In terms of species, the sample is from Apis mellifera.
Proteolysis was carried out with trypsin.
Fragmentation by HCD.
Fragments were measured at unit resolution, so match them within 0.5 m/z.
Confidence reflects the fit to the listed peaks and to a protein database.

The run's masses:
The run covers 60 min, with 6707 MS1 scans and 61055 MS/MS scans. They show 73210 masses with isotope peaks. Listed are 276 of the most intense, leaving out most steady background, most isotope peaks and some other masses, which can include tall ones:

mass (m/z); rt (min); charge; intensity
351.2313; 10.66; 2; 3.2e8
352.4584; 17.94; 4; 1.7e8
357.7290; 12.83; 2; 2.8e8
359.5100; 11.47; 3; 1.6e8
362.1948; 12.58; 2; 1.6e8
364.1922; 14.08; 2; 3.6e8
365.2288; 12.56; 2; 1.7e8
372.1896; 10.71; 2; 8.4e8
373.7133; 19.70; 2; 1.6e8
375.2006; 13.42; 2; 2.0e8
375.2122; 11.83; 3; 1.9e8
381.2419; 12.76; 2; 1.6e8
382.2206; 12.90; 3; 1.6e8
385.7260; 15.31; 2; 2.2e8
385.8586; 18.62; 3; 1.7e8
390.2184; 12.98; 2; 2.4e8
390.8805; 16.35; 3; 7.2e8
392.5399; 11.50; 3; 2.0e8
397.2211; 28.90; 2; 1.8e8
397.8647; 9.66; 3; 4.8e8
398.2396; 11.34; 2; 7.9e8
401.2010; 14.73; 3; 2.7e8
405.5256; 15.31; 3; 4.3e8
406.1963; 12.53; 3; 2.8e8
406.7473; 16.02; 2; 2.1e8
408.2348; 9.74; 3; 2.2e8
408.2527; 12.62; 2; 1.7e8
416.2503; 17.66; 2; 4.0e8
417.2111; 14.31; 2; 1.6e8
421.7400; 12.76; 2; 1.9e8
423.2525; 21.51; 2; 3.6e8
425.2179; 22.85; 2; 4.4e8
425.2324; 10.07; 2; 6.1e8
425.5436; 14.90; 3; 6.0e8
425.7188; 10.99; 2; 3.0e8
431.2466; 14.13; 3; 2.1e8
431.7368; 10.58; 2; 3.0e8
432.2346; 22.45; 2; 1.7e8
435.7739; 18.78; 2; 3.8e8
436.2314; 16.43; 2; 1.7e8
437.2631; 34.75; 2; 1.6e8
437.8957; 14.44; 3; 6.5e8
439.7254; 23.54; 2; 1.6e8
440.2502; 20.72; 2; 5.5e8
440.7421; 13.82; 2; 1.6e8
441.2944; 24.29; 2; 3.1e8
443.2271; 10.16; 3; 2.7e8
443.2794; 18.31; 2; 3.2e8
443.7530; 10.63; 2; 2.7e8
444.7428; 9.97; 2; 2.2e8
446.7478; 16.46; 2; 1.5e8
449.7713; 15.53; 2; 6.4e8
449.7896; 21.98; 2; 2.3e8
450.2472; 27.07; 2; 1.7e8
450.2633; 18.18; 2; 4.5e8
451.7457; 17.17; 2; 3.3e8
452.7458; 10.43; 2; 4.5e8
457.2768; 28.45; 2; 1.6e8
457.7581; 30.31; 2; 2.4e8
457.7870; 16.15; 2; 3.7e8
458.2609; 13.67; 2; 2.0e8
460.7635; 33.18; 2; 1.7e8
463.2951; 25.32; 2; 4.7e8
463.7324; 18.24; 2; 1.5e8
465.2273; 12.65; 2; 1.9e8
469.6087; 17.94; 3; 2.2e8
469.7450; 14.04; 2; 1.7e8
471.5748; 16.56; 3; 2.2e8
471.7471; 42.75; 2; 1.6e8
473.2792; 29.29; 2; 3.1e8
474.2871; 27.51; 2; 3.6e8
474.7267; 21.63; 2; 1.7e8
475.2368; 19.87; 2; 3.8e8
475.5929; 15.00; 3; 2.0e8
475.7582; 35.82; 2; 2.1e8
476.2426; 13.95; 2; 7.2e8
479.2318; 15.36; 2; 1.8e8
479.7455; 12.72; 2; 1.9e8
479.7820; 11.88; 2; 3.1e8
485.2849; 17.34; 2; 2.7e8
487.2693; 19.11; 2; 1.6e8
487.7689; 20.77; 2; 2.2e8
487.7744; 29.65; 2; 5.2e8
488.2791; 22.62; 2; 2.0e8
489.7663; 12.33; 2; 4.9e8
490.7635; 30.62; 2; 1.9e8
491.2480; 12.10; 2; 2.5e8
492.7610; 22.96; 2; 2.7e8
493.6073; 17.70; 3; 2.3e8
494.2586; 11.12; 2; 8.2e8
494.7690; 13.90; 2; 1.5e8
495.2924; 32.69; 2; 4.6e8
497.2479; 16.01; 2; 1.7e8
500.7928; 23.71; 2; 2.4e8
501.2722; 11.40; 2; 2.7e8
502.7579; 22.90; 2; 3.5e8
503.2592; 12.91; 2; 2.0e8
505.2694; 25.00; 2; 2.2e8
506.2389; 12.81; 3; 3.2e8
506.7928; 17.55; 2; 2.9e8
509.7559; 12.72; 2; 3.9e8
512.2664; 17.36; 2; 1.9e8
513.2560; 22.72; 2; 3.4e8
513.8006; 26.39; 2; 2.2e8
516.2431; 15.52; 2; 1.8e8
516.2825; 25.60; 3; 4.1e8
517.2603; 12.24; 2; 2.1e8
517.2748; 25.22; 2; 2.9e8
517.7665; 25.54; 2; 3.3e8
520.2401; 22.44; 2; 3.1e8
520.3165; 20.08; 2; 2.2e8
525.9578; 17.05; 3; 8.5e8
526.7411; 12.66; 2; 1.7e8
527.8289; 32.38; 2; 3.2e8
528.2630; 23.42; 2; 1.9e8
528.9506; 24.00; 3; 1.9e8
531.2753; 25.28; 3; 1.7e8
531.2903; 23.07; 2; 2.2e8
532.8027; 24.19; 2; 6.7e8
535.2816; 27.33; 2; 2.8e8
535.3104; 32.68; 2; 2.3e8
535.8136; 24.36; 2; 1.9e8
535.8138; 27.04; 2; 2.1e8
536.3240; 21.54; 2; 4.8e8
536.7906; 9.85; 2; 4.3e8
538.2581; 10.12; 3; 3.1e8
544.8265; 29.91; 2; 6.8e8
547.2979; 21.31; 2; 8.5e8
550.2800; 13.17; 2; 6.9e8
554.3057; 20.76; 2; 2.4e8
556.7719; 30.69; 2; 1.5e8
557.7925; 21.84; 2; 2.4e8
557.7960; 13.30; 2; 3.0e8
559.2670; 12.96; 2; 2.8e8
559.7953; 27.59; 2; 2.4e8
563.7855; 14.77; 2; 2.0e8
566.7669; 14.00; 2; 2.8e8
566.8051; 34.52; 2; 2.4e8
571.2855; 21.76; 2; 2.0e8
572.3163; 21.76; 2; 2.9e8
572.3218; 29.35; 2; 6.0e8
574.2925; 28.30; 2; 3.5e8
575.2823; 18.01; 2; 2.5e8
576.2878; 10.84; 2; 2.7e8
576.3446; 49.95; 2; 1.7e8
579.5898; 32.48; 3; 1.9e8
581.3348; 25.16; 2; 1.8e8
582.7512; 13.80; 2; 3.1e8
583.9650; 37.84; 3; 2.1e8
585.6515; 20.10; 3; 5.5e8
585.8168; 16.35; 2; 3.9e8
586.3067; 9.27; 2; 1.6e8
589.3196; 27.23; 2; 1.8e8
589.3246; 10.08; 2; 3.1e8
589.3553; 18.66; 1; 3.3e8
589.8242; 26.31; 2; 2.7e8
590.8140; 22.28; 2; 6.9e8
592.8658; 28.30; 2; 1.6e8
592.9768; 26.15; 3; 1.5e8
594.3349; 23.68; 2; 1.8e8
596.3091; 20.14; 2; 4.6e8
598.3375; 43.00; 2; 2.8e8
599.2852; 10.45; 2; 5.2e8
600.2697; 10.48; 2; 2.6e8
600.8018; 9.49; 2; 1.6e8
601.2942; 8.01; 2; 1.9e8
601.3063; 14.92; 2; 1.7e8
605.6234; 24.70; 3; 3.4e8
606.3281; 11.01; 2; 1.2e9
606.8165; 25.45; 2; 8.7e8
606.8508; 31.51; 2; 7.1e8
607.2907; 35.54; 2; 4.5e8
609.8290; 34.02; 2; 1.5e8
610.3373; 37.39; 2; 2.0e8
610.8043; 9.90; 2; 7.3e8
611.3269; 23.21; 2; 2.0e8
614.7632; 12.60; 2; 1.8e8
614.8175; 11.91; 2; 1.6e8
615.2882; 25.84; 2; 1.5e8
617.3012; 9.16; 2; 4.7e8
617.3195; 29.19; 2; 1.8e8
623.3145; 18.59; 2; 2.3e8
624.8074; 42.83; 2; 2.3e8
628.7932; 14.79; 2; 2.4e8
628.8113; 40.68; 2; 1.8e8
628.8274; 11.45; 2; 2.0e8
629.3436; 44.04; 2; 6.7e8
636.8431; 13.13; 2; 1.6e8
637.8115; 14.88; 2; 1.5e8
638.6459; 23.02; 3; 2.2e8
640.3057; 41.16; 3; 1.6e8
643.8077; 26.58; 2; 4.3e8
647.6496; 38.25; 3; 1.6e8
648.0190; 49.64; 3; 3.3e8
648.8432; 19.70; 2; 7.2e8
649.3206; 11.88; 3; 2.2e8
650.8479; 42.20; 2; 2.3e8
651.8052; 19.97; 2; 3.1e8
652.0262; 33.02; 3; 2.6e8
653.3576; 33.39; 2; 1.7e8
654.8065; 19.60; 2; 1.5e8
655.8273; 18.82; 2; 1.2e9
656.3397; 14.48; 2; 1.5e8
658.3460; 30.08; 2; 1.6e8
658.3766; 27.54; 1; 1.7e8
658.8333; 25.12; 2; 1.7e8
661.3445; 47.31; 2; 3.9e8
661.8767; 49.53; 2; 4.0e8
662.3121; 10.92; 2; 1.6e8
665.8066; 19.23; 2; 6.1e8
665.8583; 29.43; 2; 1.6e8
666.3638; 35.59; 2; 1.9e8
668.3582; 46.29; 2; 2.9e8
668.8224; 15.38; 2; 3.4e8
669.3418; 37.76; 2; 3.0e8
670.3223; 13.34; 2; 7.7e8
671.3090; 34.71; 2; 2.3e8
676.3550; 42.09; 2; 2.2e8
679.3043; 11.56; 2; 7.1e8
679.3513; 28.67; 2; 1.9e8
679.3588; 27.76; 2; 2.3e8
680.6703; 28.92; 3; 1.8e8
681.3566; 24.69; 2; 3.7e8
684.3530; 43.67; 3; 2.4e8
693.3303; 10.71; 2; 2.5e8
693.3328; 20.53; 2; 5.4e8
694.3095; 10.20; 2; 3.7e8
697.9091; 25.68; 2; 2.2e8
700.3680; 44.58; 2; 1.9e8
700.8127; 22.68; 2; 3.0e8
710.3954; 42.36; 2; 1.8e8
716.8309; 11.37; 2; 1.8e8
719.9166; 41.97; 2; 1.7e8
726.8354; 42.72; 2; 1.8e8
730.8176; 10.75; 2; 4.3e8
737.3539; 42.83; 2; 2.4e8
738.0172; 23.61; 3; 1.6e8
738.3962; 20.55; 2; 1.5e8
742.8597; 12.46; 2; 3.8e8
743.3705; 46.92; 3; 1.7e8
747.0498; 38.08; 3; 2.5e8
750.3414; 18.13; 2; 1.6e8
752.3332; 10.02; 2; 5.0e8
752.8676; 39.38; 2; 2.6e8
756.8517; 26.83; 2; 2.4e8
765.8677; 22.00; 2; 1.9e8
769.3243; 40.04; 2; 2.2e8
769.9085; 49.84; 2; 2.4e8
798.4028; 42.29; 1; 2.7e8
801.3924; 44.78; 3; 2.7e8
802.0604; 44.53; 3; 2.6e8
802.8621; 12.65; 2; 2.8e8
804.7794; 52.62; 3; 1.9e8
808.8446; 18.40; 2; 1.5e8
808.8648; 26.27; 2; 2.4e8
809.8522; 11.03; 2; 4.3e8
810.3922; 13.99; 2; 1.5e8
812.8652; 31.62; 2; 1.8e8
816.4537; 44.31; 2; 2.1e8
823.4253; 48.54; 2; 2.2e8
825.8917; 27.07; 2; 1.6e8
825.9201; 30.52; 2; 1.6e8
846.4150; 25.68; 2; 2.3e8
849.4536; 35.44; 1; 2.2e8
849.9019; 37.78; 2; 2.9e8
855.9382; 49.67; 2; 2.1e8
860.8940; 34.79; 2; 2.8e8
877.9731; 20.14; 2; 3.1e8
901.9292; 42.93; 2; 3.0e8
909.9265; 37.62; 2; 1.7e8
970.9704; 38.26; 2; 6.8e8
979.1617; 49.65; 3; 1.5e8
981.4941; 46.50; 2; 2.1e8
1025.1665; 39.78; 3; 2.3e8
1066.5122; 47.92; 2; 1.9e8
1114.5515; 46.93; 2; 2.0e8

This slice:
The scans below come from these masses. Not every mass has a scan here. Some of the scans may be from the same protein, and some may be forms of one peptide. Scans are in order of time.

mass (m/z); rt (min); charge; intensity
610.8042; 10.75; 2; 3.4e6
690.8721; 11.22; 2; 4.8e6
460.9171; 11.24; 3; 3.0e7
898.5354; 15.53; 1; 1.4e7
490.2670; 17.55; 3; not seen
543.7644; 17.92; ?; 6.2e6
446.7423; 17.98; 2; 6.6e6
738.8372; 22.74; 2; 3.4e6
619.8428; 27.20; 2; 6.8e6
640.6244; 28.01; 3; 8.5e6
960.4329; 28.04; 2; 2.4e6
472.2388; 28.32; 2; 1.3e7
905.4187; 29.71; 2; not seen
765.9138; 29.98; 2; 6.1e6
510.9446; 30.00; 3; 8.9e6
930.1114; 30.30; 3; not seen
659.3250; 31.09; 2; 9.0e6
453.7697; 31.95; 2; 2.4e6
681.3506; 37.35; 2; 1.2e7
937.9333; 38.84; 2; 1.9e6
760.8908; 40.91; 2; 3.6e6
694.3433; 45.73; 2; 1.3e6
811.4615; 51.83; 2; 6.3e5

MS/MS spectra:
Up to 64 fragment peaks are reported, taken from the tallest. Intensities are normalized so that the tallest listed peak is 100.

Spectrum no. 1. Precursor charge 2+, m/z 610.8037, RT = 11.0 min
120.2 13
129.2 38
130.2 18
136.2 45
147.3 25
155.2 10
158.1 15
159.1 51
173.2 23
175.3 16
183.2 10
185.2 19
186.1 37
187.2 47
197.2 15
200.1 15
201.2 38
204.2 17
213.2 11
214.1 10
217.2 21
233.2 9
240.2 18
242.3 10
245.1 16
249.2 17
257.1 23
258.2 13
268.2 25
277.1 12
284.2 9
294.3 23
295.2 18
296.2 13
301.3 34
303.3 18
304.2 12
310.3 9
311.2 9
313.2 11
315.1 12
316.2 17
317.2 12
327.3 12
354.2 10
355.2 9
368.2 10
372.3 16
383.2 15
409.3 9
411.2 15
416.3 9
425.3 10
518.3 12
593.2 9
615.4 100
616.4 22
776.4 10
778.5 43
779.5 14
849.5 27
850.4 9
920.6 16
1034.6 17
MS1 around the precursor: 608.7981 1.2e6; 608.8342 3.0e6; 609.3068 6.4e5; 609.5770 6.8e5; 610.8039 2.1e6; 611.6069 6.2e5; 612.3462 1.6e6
Best match: unidentified

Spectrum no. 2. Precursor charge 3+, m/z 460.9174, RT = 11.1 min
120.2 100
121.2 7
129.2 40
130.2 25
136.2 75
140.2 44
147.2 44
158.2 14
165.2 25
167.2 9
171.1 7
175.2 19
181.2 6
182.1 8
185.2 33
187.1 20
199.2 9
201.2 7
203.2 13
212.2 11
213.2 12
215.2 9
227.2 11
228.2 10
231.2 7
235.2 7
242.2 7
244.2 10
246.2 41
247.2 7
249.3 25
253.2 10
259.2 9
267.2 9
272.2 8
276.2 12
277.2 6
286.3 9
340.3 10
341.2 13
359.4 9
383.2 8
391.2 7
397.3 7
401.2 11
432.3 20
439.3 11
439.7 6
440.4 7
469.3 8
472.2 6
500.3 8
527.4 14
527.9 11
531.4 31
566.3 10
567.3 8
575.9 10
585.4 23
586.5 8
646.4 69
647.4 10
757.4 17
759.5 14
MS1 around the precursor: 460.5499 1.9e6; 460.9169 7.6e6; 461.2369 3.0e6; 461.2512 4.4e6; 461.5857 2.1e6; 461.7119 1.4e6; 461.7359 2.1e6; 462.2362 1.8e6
Best match: ETPPNEKPEIVK (almost certain, 99%)
Source protein: 40S ribosomal protein S15 (551644, A0A7M7TFW1)
Annotation:
| m/z | ion |
|---|---|
| 129.2 | y1-H2O |
| 147.2 | y1 |
| 203.2 | a2 |
| 213.2 | b2-H2O or b4^2 |
| 231.2 | b2 |
| 246.2 | y2 |
| 341.2 | y3-H2O |
| 359.4 | y3 |
| 397.3 | a4 |
| 527.4 | y9^2 |
| 575.9 | y10^2 |
| 585.4 | y5 |
| 586.5 | y5 iso1 |

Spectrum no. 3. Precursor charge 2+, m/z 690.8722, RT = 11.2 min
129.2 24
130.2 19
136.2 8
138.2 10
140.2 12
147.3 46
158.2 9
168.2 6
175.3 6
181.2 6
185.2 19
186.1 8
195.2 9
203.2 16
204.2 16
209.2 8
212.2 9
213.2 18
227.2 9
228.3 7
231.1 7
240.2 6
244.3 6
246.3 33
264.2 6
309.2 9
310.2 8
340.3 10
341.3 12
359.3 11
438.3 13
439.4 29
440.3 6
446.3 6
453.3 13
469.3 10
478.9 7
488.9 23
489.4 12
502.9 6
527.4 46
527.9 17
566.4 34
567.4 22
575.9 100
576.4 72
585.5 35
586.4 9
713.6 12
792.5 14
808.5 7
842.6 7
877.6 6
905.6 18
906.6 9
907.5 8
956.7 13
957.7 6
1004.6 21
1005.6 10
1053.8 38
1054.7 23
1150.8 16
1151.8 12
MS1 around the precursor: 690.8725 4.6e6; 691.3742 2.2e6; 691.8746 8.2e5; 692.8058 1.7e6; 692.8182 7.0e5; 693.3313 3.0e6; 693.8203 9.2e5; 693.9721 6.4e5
Same neutral mass as scan 2, in a different charge state and at about the same time. Shared peaks include that scan's b2, y1, y2, y3, y5, y9^2 and y10^2.
Best match: ETPPNEKPEIVK (almost certain, 99%)
Source protein: 40S ribosomal protein S15 (551644, A0A7M7TFW1)
Annotation:
| m/z | ion |
|---|---|
| 129.2 | y1-H2O |
| 147.3 | y1 |
| 203.2 | a2 |
| 213.2 | b2-H2O |
| 231.1 | b2 |
| 246.3 | y2 |
| 341.3 | y3-H2O |
| 359.3 | y3 |
| 478.9 | y8^2 |
| 527.4 | y9^2 |
| 575.9 | y10^2 |
| 585.5 | y5 |
| 586.4 | y5 iso1 |
| 713.6 | y6 |
| 842.6 | y7 |
| 956.7 | y8 |
| 957.7 | y8 iso1 |
| 1004.6 | b9-H2O |
| 1005.6 | b9-H2O iso1 |
| 1053.8 | y9 |
| 1054.7 | y9 iso1 |
| 1150.8 | y10 |
| 1151.8 | y10 iso1 |

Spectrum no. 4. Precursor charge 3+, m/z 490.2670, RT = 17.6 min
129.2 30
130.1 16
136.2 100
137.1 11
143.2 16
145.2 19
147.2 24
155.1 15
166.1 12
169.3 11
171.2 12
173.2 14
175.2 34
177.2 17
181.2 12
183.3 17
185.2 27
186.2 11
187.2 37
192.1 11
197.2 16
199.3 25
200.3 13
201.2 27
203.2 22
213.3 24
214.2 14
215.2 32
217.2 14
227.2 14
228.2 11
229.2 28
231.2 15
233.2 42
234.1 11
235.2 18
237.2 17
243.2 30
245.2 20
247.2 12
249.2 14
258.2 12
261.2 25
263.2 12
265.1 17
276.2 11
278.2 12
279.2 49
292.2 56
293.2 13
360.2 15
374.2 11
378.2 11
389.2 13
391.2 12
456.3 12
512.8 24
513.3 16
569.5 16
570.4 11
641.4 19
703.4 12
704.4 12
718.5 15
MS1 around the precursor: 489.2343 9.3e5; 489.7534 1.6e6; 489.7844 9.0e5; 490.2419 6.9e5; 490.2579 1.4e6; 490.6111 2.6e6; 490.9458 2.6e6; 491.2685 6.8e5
Best match: no peptide assigned

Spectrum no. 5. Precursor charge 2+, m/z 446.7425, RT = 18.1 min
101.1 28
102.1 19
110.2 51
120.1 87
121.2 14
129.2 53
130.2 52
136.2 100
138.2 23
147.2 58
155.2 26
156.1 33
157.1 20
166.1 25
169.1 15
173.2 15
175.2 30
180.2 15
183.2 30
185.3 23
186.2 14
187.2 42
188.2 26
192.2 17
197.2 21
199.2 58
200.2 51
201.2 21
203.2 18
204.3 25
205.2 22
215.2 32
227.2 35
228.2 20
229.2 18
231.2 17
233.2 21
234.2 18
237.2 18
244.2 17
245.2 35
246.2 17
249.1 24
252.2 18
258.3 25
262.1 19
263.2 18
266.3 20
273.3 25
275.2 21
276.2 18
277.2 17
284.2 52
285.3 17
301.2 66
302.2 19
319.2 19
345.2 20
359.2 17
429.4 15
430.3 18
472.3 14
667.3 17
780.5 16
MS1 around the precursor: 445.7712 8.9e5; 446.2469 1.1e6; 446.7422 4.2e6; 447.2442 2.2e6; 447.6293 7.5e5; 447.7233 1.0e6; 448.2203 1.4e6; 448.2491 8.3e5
Best match: unassigned

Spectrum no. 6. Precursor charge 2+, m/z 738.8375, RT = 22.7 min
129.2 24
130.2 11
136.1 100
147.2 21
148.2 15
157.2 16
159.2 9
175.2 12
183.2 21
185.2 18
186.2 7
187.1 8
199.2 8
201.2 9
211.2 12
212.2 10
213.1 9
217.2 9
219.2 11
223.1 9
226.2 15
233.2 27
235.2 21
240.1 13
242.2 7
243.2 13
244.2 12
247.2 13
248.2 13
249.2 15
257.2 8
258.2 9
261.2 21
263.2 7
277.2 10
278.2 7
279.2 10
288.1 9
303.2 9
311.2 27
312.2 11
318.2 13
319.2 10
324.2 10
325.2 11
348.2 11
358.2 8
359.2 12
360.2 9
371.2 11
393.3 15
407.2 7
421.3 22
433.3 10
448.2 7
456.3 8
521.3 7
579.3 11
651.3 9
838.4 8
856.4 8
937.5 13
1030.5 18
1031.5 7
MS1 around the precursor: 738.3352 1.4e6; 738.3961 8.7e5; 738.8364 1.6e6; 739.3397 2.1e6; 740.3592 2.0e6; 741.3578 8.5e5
Best match: LAYVSYESMDGNK (almost certain, 99%)
Source protein: sn-1-specific diacylglycerol lipase ABHD11 (414038, A0A7M7RB55)
Annotation:
| m/z | ion |
|---|---|
| 129.2 | y1-H2O |
| 136.1 | immonium Y |
| 147.2 | y1 |
| 157.2 | a2 |
| 185.2 | b2 |
| 243.2 | y2-H2O |
| 261.2 | y2 |
| 318.2 | y3 |
| 348.2 | b3 |
| 433.3 | y4 |
| 651.3 | y6 |
| 1030.5 | y9 |
| 1031.5 | y9 iso1 |

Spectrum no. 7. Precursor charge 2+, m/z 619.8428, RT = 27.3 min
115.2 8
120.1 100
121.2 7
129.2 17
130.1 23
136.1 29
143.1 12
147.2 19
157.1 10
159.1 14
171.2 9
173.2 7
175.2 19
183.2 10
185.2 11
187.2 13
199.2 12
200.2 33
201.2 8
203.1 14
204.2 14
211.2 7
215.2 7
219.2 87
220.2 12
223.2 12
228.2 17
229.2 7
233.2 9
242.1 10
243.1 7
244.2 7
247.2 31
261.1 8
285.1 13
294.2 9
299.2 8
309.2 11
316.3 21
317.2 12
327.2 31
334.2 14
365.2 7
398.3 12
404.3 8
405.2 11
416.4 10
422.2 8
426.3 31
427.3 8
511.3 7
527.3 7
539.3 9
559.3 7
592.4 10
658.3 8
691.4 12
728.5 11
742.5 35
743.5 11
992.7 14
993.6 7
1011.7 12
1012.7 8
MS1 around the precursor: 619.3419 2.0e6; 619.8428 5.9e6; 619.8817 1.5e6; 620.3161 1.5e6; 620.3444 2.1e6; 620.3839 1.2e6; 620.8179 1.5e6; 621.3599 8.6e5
Best match: FVSYPTQVIGK (almost certain, 99%)
Source protein: Solute carrier family 35 member B1 isoform X1 (Slc35b1, A0A7M7MLF0)
Annotation:
| m/z | ion |
|---|---|
| 129.2 | y1-H2O |
| 130.1 | y1-NH3 |
| 136.1 | immonium Y |
| 147.2 | y1 |
| 187.2 | y2-NH3 |
| 204.2 | y2 |
| 219.2 | a2 |
| 247.2 | b2 |
| 299.2 | y3-H2O |
| 316.3 | b3-H2O |
| 334.2 | b3 |
| 398.3 | y4-H2O |
| 416.4 | y4 |
| 527.3 | y5-NH3 |
| 742.5 | y7 |
| 743.5 | y7 iso1 |
| 992.7 | y9 |
| 993.6 | y9 iso1 |

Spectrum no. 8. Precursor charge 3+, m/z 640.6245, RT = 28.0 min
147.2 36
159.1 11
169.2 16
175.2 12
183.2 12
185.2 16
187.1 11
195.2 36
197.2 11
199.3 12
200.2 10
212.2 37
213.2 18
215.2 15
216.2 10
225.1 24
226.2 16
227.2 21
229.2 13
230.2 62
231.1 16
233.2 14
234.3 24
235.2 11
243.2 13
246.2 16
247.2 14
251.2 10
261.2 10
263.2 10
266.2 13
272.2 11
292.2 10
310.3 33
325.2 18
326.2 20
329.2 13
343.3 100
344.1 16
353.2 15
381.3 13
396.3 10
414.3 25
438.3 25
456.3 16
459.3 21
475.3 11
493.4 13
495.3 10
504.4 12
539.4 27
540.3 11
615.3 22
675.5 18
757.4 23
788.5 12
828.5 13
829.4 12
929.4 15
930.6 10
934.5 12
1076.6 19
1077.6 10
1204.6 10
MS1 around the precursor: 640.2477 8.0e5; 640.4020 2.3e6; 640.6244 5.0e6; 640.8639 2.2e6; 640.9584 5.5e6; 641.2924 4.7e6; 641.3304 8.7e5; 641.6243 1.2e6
Best match: TQFDSHQFTASMTGAYK (almost certain, 99%)
Source protein: Transmembrane emp24 domain-containing protein 7 (102655603, A0A7M7GR04)
Annotation:
| m/z | ion |
|---|---|
| 147.2 | y1 |
| 212.2 | b2-H2O |
| 230.2 | b2 |
| 292.2 | y2-H2O |
| 310.3 | y2 |
| 381.3 | y3 |
| 438.3 | y4 |
| 475.3 | b4-NH3 |
| 539.4 | y5 |
| 540.3 | y5 iso1 |
| 757.4 | y7 |
| 828.5 | y8 |
| 929.4 | y9 |
| 930.6 | y9 iso1 |
| 1076.6 | y10 |
| 1077.6 | y10 iso1 |
| 1204.6 | y11 |

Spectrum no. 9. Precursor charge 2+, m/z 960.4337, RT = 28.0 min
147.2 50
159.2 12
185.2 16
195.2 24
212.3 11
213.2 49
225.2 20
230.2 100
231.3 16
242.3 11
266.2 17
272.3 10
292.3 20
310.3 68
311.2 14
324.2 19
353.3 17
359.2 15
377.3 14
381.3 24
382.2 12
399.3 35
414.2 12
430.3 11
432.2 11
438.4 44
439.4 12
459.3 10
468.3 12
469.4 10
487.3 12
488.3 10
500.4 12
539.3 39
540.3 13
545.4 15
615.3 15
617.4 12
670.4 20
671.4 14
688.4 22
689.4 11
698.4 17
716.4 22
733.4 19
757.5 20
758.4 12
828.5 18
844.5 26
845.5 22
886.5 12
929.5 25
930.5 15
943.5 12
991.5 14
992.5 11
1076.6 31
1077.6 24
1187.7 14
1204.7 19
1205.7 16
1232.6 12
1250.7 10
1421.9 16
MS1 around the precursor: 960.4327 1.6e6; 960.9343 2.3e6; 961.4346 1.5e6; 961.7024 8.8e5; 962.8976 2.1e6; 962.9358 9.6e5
The same neutral mass as scan 8, in a different charge state and at about the same time. The peaks in common include scan 8's y3, y4, y5, y7, y8, y9, y10 and y11.
Best match: TQFDSHQFTASMTGAYK (almost certain, 99%)
Source protein: Transmembrane emp24 domain-containing protein 7 (102655603, A0A7M7GR04)
Annotation:
| m/z | ion |
|---|---|
| 147.2 | y1 |
| 212.3 | b2-H2O |
| 213.2 | b2-NH3 |
| 230.2 | b2 |
| 292.3 | y2-H2O |
| 310.3 | y2 |
| 359.2 | b3-H2O |
| 377.3 | b3 |
| 381.3 | y3 |
| 438.4 | y4 |
| 439.4 | y4 iso1 |
| 539.3 | y5 |
| 540.3 | y5 iso1 |
| 670.4 | y6 |
| 688.4 | a6 |
| 698.4 | b6-H2O |
| 716.4 | b6 |
| 757.5 | y7 |
| 758.4 | y7 iso1 |
| 828.5 | y8 |
| 844.5 | b7 |
| 929.5 | y9 |
| 930.5 | y9 iso1 |
| 991.5 | b8 |
| 992.5 | b8 iso1 |
| 1076.6 | y10 |
| 1077.6 | y10 iso1 |
| 1187.7 | y11-NH3 |
| 1204.7 | y11 |
| 1205.7 | y11 iso1 |
| 1232.6 | b11-H2O |
| 1250.7 | b11 |

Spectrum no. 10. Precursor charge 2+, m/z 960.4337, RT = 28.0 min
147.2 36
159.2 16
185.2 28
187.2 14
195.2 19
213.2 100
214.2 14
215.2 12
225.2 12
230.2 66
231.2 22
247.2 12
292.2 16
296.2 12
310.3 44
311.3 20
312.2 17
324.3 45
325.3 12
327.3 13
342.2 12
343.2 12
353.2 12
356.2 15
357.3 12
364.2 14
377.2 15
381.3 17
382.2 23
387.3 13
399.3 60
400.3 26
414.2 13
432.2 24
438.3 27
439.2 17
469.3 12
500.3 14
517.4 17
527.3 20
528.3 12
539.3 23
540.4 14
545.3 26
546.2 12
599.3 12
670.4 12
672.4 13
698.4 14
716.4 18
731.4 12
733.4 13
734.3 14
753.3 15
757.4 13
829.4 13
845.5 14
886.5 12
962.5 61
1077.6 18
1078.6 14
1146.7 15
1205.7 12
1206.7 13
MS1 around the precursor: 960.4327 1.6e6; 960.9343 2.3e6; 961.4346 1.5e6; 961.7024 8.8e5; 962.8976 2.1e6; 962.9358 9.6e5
The same precursor as scan 9 and at about the same time. Recurring here: scan 9's b6, y1, y2, y3, y4, y5, y6 and y7.
Best match: TQFDSHQFTASMTGAYK (almost certain, 99%)
Source protein: Transmembrane emp24 domain-containing protein 7 (102655603, A0A7M7GR04)
Annotation:
| m/z | ion |
|---|---|
| 147.2 | y1 |
| 213.2 | b2-NH3 |
| 230.2 | b2 |
| 292.2 | y2-H2O |
| 310.3 | y2 |
| 364.2 | y3-NH3 |
| 377.2 | b3 |
| 381.3 | y3 |
| 438.3 | y4 |
| 539.3 | y5 |
| 670.4 | y6 |
| 698.4 | b6-H2O |
| 716.4 | b6 |
| 757.4 | y7 |

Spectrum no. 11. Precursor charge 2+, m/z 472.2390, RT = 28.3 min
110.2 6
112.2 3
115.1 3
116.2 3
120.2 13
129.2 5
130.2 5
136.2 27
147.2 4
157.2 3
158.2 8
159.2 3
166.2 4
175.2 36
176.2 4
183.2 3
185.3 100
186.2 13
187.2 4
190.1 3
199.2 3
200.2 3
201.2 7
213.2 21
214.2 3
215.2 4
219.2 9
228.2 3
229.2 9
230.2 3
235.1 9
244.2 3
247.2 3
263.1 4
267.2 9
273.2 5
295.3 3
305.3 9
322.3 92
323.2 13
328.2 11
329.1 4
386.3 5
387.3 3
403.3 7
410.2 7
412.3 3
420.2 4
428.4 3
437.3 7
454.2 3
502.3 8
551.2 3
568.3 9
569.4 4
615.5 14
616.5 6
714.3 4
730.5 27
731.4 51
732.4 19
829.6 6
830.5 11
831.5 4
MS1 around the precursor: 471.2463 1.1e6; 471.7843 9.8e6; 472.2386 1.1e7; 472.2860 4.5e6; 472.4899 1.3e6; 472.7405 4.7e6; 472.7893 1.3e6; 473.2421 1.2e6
Best match: LVYMDFR (almost certain, 99%)
Source protein: Transmembrane emp24 domain-containing protein 7 (102655603, A0A7M7GR04)
Annotation:
| m/z | ion |
|---|---|
| 120.2 | immonium F |
| 136.2 | immonium Y |
| 157.2 | y1-H2O |
| 158.2 | y1-NH3 |
| 175.2 | y1 |
| 185.3 | a2 |
| 213.2 | b2 |
| 305.3 | y2-NH3 |
| 322.3 | y2 |
| 437.3 | y3 |
| 551.2 | y4-NH3 |
| 568.3 | y4 |
| 569.4 | y4 iso1 |
| 714.3 | y5-NH3 |
| 731.4 | y5 |
| 732.4 | y5 iso1 |
| 830.5 | y6 |
| 831.5 | y6 iso1 |

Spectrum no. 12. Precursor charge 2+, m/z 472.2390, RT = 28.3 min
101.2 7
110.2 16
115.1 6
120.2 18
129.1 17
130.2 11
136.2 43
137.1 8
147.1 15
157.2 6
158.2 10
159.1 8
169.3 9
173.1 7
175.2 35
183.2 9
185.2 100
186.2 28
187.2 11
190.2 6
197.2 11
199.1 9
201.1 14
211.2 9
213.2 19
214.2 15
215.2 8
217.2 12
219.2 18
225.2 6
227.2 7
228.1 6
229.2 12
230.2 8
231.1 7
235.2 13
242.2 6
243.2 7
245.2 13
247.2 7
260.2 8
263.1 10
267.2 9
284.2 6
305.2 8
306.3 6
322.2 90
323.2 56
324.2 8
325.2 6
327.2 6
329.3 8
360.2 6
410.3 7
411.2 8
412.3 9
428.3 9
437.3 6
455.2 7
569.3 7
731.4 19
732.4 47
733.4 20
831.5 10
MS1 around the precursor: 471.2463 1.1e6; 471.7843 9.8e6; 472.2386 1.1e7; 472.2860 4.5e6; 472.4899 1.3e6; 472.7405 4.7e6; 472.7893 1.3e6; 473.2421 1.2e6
The same precursor as scan 11 and at about the same time. Shared peaks include that scan's b2, y1, y2, y3 and y5.
Best match: LVYMDFR (almost certain, 98%)
Source protein: Transmembrane emp24 domain-containing protein 7 (102655603, A0A7M7GR04)
Annotation:
| m/z | ion |
|---|---|
| 120.2 | immonium F |
| 136.2 | immonium Y |
| 157.2 | y1-H2O |
| 158.2 | y1-NH3 |
| 175.2 | y1 |
| 185.2 | a2 |
| 213.2 | b2 |
| 305.2 | y2-NH3 |
| 322.2 | y2 |
| 437.3 | y3 |
| 731.4 | y5 |

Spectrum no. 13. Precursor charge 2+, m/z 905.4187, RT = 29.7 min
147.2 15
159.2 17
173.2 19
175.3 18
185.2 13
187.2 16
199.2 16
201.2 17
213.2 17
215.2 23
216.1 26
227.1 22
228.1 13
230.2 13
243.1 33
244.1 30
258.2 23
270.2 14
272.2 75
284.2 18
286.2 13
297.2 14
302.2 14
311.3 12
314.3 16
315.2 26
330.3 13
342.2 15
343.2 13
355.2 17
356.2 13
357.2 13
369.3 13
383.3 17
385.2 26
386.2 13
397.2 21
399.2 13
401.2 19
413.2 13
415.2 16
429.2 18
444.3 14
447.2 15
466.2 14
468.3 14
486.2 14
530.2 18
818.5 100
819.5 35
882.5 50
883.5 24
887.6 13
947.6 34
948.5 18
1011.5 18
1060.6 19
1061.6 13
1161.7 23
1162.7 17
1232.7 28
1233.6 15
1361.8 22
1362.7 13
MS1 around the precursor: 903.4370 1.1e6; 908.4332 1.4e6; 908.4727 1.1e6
Best match: DGVIEATLEPENGYM[Oxidation]R (highly likely, 90%)
Source protein: Probable 26S proteasome non-ATPase regulatory subunit 3 (551550, A0A7M7H0F2)
Annotation:
| m/z | ion |
|---|---|
| 173.2 | b2 |
| 175.3 | y1 |
| 272.2 | b3 |
| 385.2 | b4 |
| 468.3 | y3-NH3 |
| 882.5 | y7 |
| 883.5 | y7 iso1 |
| 1011.5 | y8 |

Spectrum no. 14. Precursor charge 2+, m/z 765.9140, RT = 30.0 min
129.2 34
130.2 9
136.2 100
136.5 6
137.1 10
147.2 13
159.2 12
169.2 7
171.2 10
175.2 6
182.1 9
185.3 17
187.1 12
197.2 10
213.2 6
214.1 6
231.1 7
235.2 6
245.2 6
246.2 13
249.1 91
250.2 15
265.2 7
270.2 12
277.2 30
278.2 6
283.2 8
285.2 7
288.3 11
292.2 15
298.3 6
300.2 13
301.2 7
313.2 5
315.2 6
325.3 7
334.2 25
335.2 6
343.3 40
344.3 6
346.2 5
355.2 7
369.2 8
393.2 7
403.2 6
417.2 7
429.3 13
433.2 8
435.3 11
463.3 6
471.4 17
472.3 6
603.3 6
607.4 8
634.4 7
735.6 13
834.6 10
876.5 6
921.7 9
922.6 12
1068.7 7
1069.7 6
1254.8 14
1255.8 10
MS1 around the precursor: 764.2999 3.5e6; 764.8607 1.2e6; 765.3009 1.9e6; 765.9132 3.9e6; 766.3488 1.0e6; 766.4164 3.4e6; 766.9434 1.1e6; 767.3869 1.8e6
Best match: YLGEFSVTYKPVK (almost certain, 99%)
Source protein: 40S ribosomal protein S15 (551644, A0A7M7TFW1)
Annotation:
| m/z | ion |
|---|---|
| 129.2 | y1-H2O |
| 147.2 | y1 |
| 246.2 | y2 |
| 249.1 | a2 |
| 277.2 | b2 |
| 325.3 | y3-H2O |
| 334.2 | b3 |
| 343.3 | y3 |
| 435.3 | a4 |
| 463.3 | b4 |
| 471.4 | y4 |
| 472.3 | y4 iso1 |
| 634.4 | y5 |
| 735.6 | y6 |
| 834.6 | y7 |
| 921.7 | y8 |
| 1068.7 | y9 |
| 1069.7 | y9 iso1 |
| 1254.8 | y11 |
| 1255.8 | y11 iso1 |

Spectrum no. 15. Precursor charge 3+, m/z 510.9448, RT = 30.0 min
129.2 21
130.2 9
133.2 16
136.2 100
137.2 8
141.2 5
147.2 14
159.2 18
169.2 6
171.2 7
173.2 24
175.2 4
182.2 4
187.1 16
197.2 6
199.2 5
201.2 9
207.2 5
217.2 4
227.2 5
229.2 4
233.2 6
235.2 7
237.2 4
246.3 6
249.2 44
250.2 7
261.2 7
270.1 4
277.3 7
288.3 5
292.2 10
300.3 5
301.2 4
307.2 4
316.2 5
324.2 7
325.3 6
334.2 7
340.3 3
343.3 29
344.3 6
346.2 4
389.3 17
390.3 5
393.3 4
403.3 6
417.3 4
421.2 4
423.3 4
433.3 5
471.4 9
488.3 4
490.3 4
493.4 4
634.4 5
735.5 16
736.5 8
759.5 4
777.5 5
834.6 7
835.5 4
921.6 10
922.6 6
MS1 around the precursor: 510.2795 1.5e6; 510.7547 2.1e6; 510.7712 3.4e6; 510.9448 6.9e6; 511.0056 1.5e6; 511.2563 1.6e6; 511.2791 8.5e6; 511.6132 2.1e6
The same neutral mass as scan 14, at another charge and at about the same time. Shared peaks include that scan's y1, y2, y3, y4, y5, y6, y7 and y8.
Best match: YLGEFSVTYKPVK (almost certain, 99%)
Source protein: 40S ribosomal protein S15 (551644, A0A7M7TFW1)
Annotation:
| m/z | ion |
|---|---|
| 129.2 | y1-H2O |
| 136.2 | immonium Y |
| 147.2 | y1 |
| 229.2 | y2-NH3 |
| 246.3 | y2 |
| 249.2 | a2 |
| 277.3 | b2 |
| 316.2 | b3-H2O |
| 334.2 | b3 |
| 343.3 | y3 |
| 471.4 | y4 |
| 634.4 | y5 |
| 735.5 | y6 |
| 736.5 | y6 iso1 |
| 834.6 | y7 |
| 835.5 | y7 iso1 |
| 921.6 | y8 |
| 922.6 | y8 iso1 |

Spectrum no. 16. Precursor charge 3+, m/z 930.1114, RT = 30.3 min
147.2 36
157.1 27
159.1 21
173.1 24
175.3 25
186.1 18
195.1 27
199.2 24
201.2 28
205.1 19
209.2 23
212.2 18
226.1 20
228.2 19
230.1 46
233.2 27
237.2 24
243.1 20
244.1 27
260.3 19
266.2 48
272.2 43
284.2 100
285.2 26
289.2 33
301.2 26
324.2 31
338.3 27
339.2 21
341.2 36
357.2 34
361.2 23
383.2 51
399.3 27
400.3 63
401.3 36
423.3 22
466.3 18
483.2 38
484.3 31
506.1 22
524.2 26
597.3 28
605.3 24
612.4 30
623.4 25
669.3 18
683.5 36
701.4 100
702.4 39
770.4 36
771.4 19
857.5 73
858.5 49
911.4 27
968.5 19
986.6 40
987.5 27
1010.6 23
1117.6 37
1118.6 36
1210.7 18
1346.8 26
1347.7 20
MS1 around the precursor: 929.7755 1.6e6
Best match: VGDQSSLGEHVTVMTQMESSAQTVHK as its M+2 isotope (almost certain, 99%)
Source protein: Transmembrane emp24 domain-containing protein 7 (102655603, A0A7M7GR04)
Annotation:
| m/z | ion |
|---|---|
| 147.2 | y1 |
| 157.1 | b2 |
| 244.1 | a3 |
| 266.2 | y2-H2O |
| 272.2 | b3 |
| 284.2 | y2 |
| 383.2 | y3 |
| 400.3 | b4 |
| 466.3 | y4-H2O |
| 484.3 | y4 |
| 612.4 | y5 |
| 623.4 | y11^2 |
| 669.3 | b7-H2O |
| 683.5 | y6 |
| 770.4 | y7 |
| 857.5 | y8 |
| 858.5 | y8 iso1 |
| 968.5 | y9-H2O |
| 986.6 | y9 |
| 987.5 | y9 iso1 |
| 1010.6 | b10 |
| 1117.6 | y10 |
| 1210.7 | b12 |
| 1346.8 | y12 |
| 1347.7 | y12 iso1 |

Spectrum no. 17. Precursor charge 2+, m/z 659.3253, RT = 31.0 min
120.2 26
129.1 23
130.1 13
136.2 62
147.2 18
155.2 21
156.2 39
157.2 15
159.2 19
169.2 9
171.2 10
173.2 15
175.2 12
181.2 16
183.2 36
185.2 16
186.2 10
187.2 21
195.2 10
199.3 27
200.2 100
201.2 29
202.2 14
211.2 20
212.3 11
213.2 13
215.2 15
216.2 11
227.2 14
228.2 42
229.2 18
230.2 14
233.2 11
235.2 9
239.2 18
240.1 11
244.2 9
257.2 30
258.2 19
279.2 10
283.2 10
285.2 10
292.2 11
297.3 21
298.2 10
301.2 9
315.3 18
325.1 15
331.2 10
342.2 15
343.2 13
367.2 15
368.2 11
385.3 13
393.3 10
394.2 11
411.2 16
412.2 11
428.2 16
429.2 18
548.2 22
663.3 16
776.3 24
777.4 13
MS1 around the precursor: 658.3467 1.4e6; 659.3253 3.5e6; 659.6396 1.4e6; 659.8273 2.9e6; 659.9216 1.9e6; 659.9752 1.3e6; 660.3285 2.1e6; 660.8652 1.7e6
Best match: NLNSILDYQTH (almost certain, 99%)
Source protein: Transmembrane emp24 domain-containing protein 7 (102655603, A0A7M7GR04)
Annotation:
| m/z | ion |
|---|---|
| 136.2 | immonium Y |
| 156.2 | y1 |
| 200.2 | a2 |
| 211.2 | b2-NH3 |
| 228.2 | b2 |
| 239.2 | y2-H2O |
| 257.2 | y2 |
| 325.1 | b3-NH3 |
| 342.2 | b3 |
| 367.2 | y3-H2O |
| 385.3 | y3 |
| 411.2 | b4-H2O |
| 429.2 | b4 |
| 548.2 | y4 |
| 663.3 | y5 |
| 776.3 | y6 |
| 777.4 | y6 iso1 |

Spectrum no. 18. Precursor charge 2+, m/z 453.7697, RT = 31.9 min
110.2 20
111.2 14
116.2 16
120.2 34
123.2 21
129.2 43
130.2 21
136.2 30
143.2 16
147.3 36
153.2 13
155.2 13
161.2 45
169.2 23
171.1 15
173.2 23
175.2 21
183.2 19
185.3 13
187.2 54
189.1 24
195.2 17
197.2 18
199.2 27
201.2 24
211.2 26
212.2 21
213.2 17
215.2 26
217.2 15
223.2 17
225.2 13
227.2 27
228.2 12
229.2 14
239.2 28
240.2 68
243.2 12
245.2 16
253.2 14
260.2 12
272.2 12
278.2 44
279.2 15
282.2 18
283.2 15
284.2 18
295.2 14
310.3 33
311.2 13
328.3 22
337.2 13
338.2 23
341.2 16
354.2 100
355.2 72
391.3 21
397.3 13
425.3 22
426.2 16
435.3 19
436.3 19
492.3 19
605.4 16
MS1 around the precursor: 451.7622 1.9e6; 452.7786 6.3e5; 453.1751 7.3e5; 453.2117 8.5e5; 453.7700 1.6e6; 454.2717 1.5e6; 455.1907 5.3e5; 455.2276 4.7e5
Best match: TSLLTIMK (highly likely, 90%)
Source protein: Solute carrier family 35 member B1 isoform X1 (Slc35b1, A0A7M7MLF0)
Annotation:
| m/z | ion |
|---|---|
| 129.2 | y1-H2O |
| 147.3 | y1 |
| 161.2 | a2 |
| 171.1 | b2-H2O |
| 189.1 | b2 |
| 260.2 | y2-H2O |
| 278.2 | y2 |
| 284.2 | b3-H2O |
| 391.3 | y3 |
| 397.3 | b4-H2O |
| 492.3 | y4 |
| 605.4 | y5 |

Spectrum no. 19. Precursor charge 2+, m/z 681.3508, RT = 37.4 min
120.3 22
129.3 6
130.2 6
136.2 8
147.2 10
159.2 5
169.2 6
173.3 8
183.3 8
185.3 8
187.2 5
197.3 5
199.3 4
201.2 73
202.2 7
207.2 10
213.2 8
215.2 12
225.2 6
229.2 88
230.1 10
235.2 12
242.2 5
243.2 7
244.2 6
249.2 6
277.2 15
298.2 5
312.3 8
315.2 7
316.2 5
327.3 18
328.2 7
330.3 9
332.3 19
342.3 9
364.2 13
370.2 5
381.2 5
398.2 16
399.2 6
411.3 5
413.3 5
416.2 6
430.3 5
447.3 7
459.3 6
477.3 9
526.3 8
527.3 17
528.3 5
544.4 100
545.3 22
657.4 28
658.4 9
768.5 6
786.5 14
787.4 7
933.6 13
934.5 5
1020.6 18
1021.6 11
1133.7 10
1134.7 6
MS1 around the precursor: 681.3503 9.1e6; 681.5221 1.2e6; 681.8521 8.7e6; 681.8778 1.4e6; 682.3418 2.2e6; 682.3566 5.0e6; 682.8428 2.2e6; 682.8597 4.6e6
Best match: VELSFELPDNAK (almost certain, 99%)
Source protein: Transmembrane emp24 domain-containing protein 7 (102655603, A0A7M7GR04)
Annotation:
| m/z | ion |
|---|---|
| 120.3 | immonium F |
| 129.3 | y1-H2O |
| 130.2 | y1-NH3 |
| 147.2 | y1 |
| 201.2 | a2 |
| 229.2 | b2 |
| 315.2 | y3-NH3 |
| 332.3 | y3 |
| 342.3 | b3 |
| 411.3 | b4-H2O |
| 430.3 | y4-NH3 |
| 447.3 | y4 |
| 526.3 | y5-H2O |
| 527.3 | y5-NH3 |
| 528.3 | y5-NH3 iso1 |
| 544.4 | y5 |
| 545.3 | y5 iso1 |
| 657.4 | y6 |
| 658.4 | y6 iso1 |
| 768.5 | y7-H2O |
| 786.5 | y7 |
| 787.4 | y7 iso1 |
| 933.6 | y8 |
| 934.5 | y8 iso1 |
| 1020.6 | y9 |
| 1021.6 | y9 iso1 |
| 1133.7 | y10 |
| 1134.7 | y10 iso1 |

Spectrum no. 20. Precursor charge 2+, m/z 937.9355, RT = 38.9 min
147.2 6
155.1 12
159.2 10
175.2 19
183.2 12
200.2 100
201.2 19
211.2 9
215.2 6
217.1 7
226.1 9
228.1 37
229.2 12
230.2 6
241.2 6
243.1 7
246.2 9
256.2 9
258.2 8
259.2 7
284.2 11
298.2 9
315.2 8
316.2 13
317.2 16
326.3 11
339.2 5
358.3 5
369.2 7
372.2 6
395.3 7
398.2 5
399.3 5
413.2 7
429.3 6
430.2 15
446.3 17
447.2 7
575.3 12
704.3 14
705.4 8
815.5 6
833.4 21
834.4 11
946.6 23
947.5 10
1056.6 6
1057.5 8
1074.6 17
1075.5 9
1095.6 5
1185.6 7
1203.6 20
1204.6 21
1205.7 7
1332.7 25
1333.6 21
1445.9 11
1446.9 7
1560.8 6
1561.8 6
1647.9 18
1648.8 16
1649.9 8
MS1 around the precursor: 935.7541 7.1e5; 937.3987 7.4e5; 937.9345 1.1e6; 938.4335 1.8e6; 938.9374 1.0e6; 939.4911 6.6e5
Best match: no confident match

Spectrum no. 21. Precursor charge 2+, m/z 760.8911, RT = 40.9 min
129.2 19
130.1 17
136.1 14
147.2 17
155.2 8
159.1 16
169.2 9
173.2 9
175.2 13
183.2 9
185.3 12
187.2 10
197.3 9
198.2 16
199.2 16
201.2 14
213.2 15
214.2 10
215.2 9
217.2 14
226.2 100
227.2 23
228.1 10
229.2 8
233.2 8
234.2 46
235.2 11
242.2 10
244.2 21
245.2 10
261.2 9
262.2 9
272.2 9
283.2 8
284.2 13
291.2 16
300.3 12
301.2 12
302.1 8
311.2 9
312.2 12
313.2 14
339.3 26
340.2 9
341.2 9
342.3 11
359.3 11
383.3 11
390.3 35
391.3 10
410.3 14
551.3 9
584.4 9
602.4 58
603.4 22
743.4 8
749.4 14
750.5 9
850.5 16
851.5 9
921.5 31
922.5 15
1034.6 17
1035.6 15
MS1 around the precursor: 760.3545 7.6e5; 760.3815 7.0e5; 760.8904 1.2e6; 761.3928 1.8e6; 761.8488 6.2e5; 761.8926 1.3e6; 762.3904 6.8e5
Best match: NFPQIATFPDVGSK (almost certain, 99%)
Source protein: sn-1-specific diacylglycerol lipase ABHD11 (414038, A0A7M7RB55)
Annotation:
| m/z | ion |
|---|---|
| 129.2 | y1-H2O |
| 147.2 | y1 |
| 217.2 | y2-NH3 |
| 234.2 | y2 or a2 |
| 244.2 | b2-H2O |
| 262.2 | b2 |
| 291.2 | y3 |
| 342.3 | b3-NH3 |
| 359.3 | b3 |
| 390.3 | y4 |
| 391.3 | y4 iso1 |
| 584.4 | y6-H2O |
| 602.4 | y6 |
| 603.4 | y6 iso1 |
| 749.4 | y7 |
| 750.5 | y7 iso1 |
| 850.5 | y8 |
| 851.5 | y8 iso1 |
| 921.5 | y9 |
| 922.5 | y9 iso1 |
| 1034.6 | y10 |

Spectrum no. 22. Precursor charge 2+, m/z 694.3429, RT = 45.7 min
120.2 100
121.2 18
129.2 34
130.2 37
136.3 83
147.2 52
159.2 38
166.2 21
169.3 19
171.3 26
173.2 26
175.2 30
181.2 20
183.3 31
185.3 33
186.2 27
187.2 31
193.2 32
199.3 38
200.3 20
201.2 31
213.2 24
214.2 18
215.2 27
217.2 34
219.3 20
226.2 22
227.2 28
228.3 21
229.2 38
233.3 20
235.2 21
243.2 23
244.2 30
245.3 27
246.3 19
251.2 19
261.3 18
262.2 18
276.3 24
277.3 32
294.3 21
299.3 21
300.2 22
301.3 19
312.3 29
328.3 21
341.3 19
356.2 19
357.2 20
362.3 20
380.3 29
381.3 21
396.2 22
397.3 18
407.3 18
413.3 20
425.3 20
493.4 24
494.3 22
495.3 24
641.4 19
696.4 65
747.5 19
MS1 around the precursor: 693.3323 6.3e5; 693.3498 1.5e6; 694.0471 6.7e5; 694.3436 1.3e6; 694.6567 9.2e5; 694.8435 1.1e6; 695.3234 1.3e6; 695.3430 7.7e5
Best match: unknown

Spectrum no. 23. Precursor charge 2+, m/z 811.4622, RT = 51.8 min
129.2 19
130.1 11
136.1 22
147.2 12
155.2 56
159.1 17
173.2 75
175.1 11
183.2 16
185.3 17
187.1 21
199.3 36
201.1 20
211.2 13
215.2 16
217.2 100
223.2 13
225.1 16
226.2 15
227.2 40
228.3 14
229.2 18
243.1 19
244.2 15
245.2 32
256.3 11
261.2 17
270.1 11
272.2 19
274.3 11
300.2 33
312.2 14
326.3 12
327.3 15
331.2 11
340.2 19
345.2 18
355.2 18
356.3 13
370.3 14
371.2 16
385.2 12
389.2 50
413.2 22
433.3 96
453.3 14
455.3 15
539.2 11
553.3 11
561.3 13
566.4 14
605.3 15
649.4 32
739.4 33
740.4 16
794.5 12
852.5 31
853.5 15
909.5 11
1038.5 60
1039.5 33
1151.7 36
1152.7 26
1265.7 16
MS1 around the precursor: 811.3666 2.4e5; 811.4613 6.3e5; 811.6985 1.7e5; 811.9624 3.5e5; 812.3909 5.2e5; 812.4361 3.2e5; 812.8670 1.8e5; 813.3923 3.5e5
Best match: HSEGQTVIGELLLLL (highly likely, 90%)
Source protein: Solute carrier family 35 member B1 isoform X1 (Slc35b1, A0A7M7MLF0)
Annotation:
| m/z | ion |
|---|---|
| 225.1 | b2 |
| 227.2 | y2-H2O |
| 245.2 | y2 |
| 326.3 | a3 |
| 340.2 | y3-H2O |
| 370.3 | b7^2 |
| 455.3 | b9^2 |
| 539.2 | b5 |
| 566.4 | y5-H2O |
| 739.4 | b7 |
| 740.4 | b7 iso1 |
| 852.5 | b8 |
| 853.5 | b8 iso1 |
| 909.5 | b9 |
| 1038.5 | b10 |
| 1039.5 | b10 iso1 |
| 1151.7 | b11 |
| 1152.7 | b11 iso1 |

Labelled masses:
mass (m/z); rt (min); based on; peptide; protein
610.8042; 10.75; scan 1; unassigned; -
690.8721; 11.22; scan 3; ETPPNEKPEIVK; 40S ribosomal protein S15 (A0A7M7TFW1)
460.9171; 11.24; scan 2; ETPPNEKPEIVK; 40S ribosomal protein S15 (A0A7M7TFW1)
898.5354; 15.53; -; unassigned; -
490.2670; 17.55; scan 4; unassigned; -
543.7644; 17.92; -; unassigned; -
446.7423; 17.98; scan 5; unassigned; -
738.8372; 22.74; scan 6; LAYVSYESMDGNK; sn-1-specific diacylglycerol lipase ABHD11 (A0A7M7RB55)
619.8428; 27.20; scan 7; FVSYPTQVIGK; Slc35b1
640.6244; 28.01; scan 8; TQFDSHQFTASMTGAYK; Transmembrane emp24 domain-containing protein 7 (A0A7M7GR04)
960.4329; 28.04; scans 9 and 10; TQFDSHQFTASMTGAYK; Transmembrane emp24 domain-containing protein 7 (A0A7M7GR04)
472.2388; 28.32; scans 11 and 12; LVYMDFR; Transmembrane emp24 domain-containing protein 7 (A0A7M7GR04)
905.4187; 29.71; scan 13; DGVIEATLEPENGYM[Oxidation]R; Probable 26S proteasome non-ATPase regulatory subunit 3 (A0A7M7H0F2)
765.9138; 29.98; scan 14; YLGEFSVTYKPVK; 40S ribosomal protein S15 (A0A7M7TFW1)
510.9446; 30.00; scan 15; YLGEFSVTYKPVK; 40S ribosomal protein S15 (A0A7M7TFW1)
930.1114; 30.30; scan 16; VGDQSSLGEHVTVMTQMESSAQTVHK as its M+2 isotope; Transmembrane emp24 domain-containing protein 7 (A0A7M7GR04)
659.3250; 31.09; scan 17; NLNSILDYQTH; Transmembrane emp24 domain-containing protein 7 (A0A7M7GR04)
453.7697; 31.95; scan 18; TSLLTIMK; Slc35b1
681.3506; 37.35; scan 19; VELSFELPDNAK; Transmembrane emp24 domain-containing protein 7 (A0A7M7GR04)
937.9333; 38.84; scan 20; unassigned; -
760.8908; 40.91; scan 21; NFPQIATFPDVGSK; sn-1-specific diacylglycerol lipase ABHD11 (A0A7M7RB55)
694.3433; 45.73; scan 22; unassigned; -
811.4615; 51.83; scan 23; HSEGQTVIGELLLLL; Slc35b1

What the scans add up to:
- Scans 2, 3, 14 and 15: 2 peptides of 40S ribosomal protein S15 (551644, A0A7M7TFW1). These scans cover residues 68-79 and 117-129 of its 147 residues.
- Scans 6 and 21: 2 peptides of sn-1-specific diacylglycerol lipase ABHD11 (414038, A0A7M7RB55). These scans cover residues 49-61 and 243-256 of its 318 residues.
- Scans 7, 18 and 23: 3 peptides of Solute carrier family 35 member B1 isoform X1 (Slc35b1, A0A7M7MLF0). These scans cover residues 64-71, 102-112 and 160-174 of its 321 residues.
- Scans 8, 9, 10, 11, 12, 16, 17 and 19: 5 peptides of Transmembrane emp24 domain-containing protein 7 (102655603, A0A7M7GR04). These scans cover residues 23-34, 79-95 and 109-152 of its 202 residues.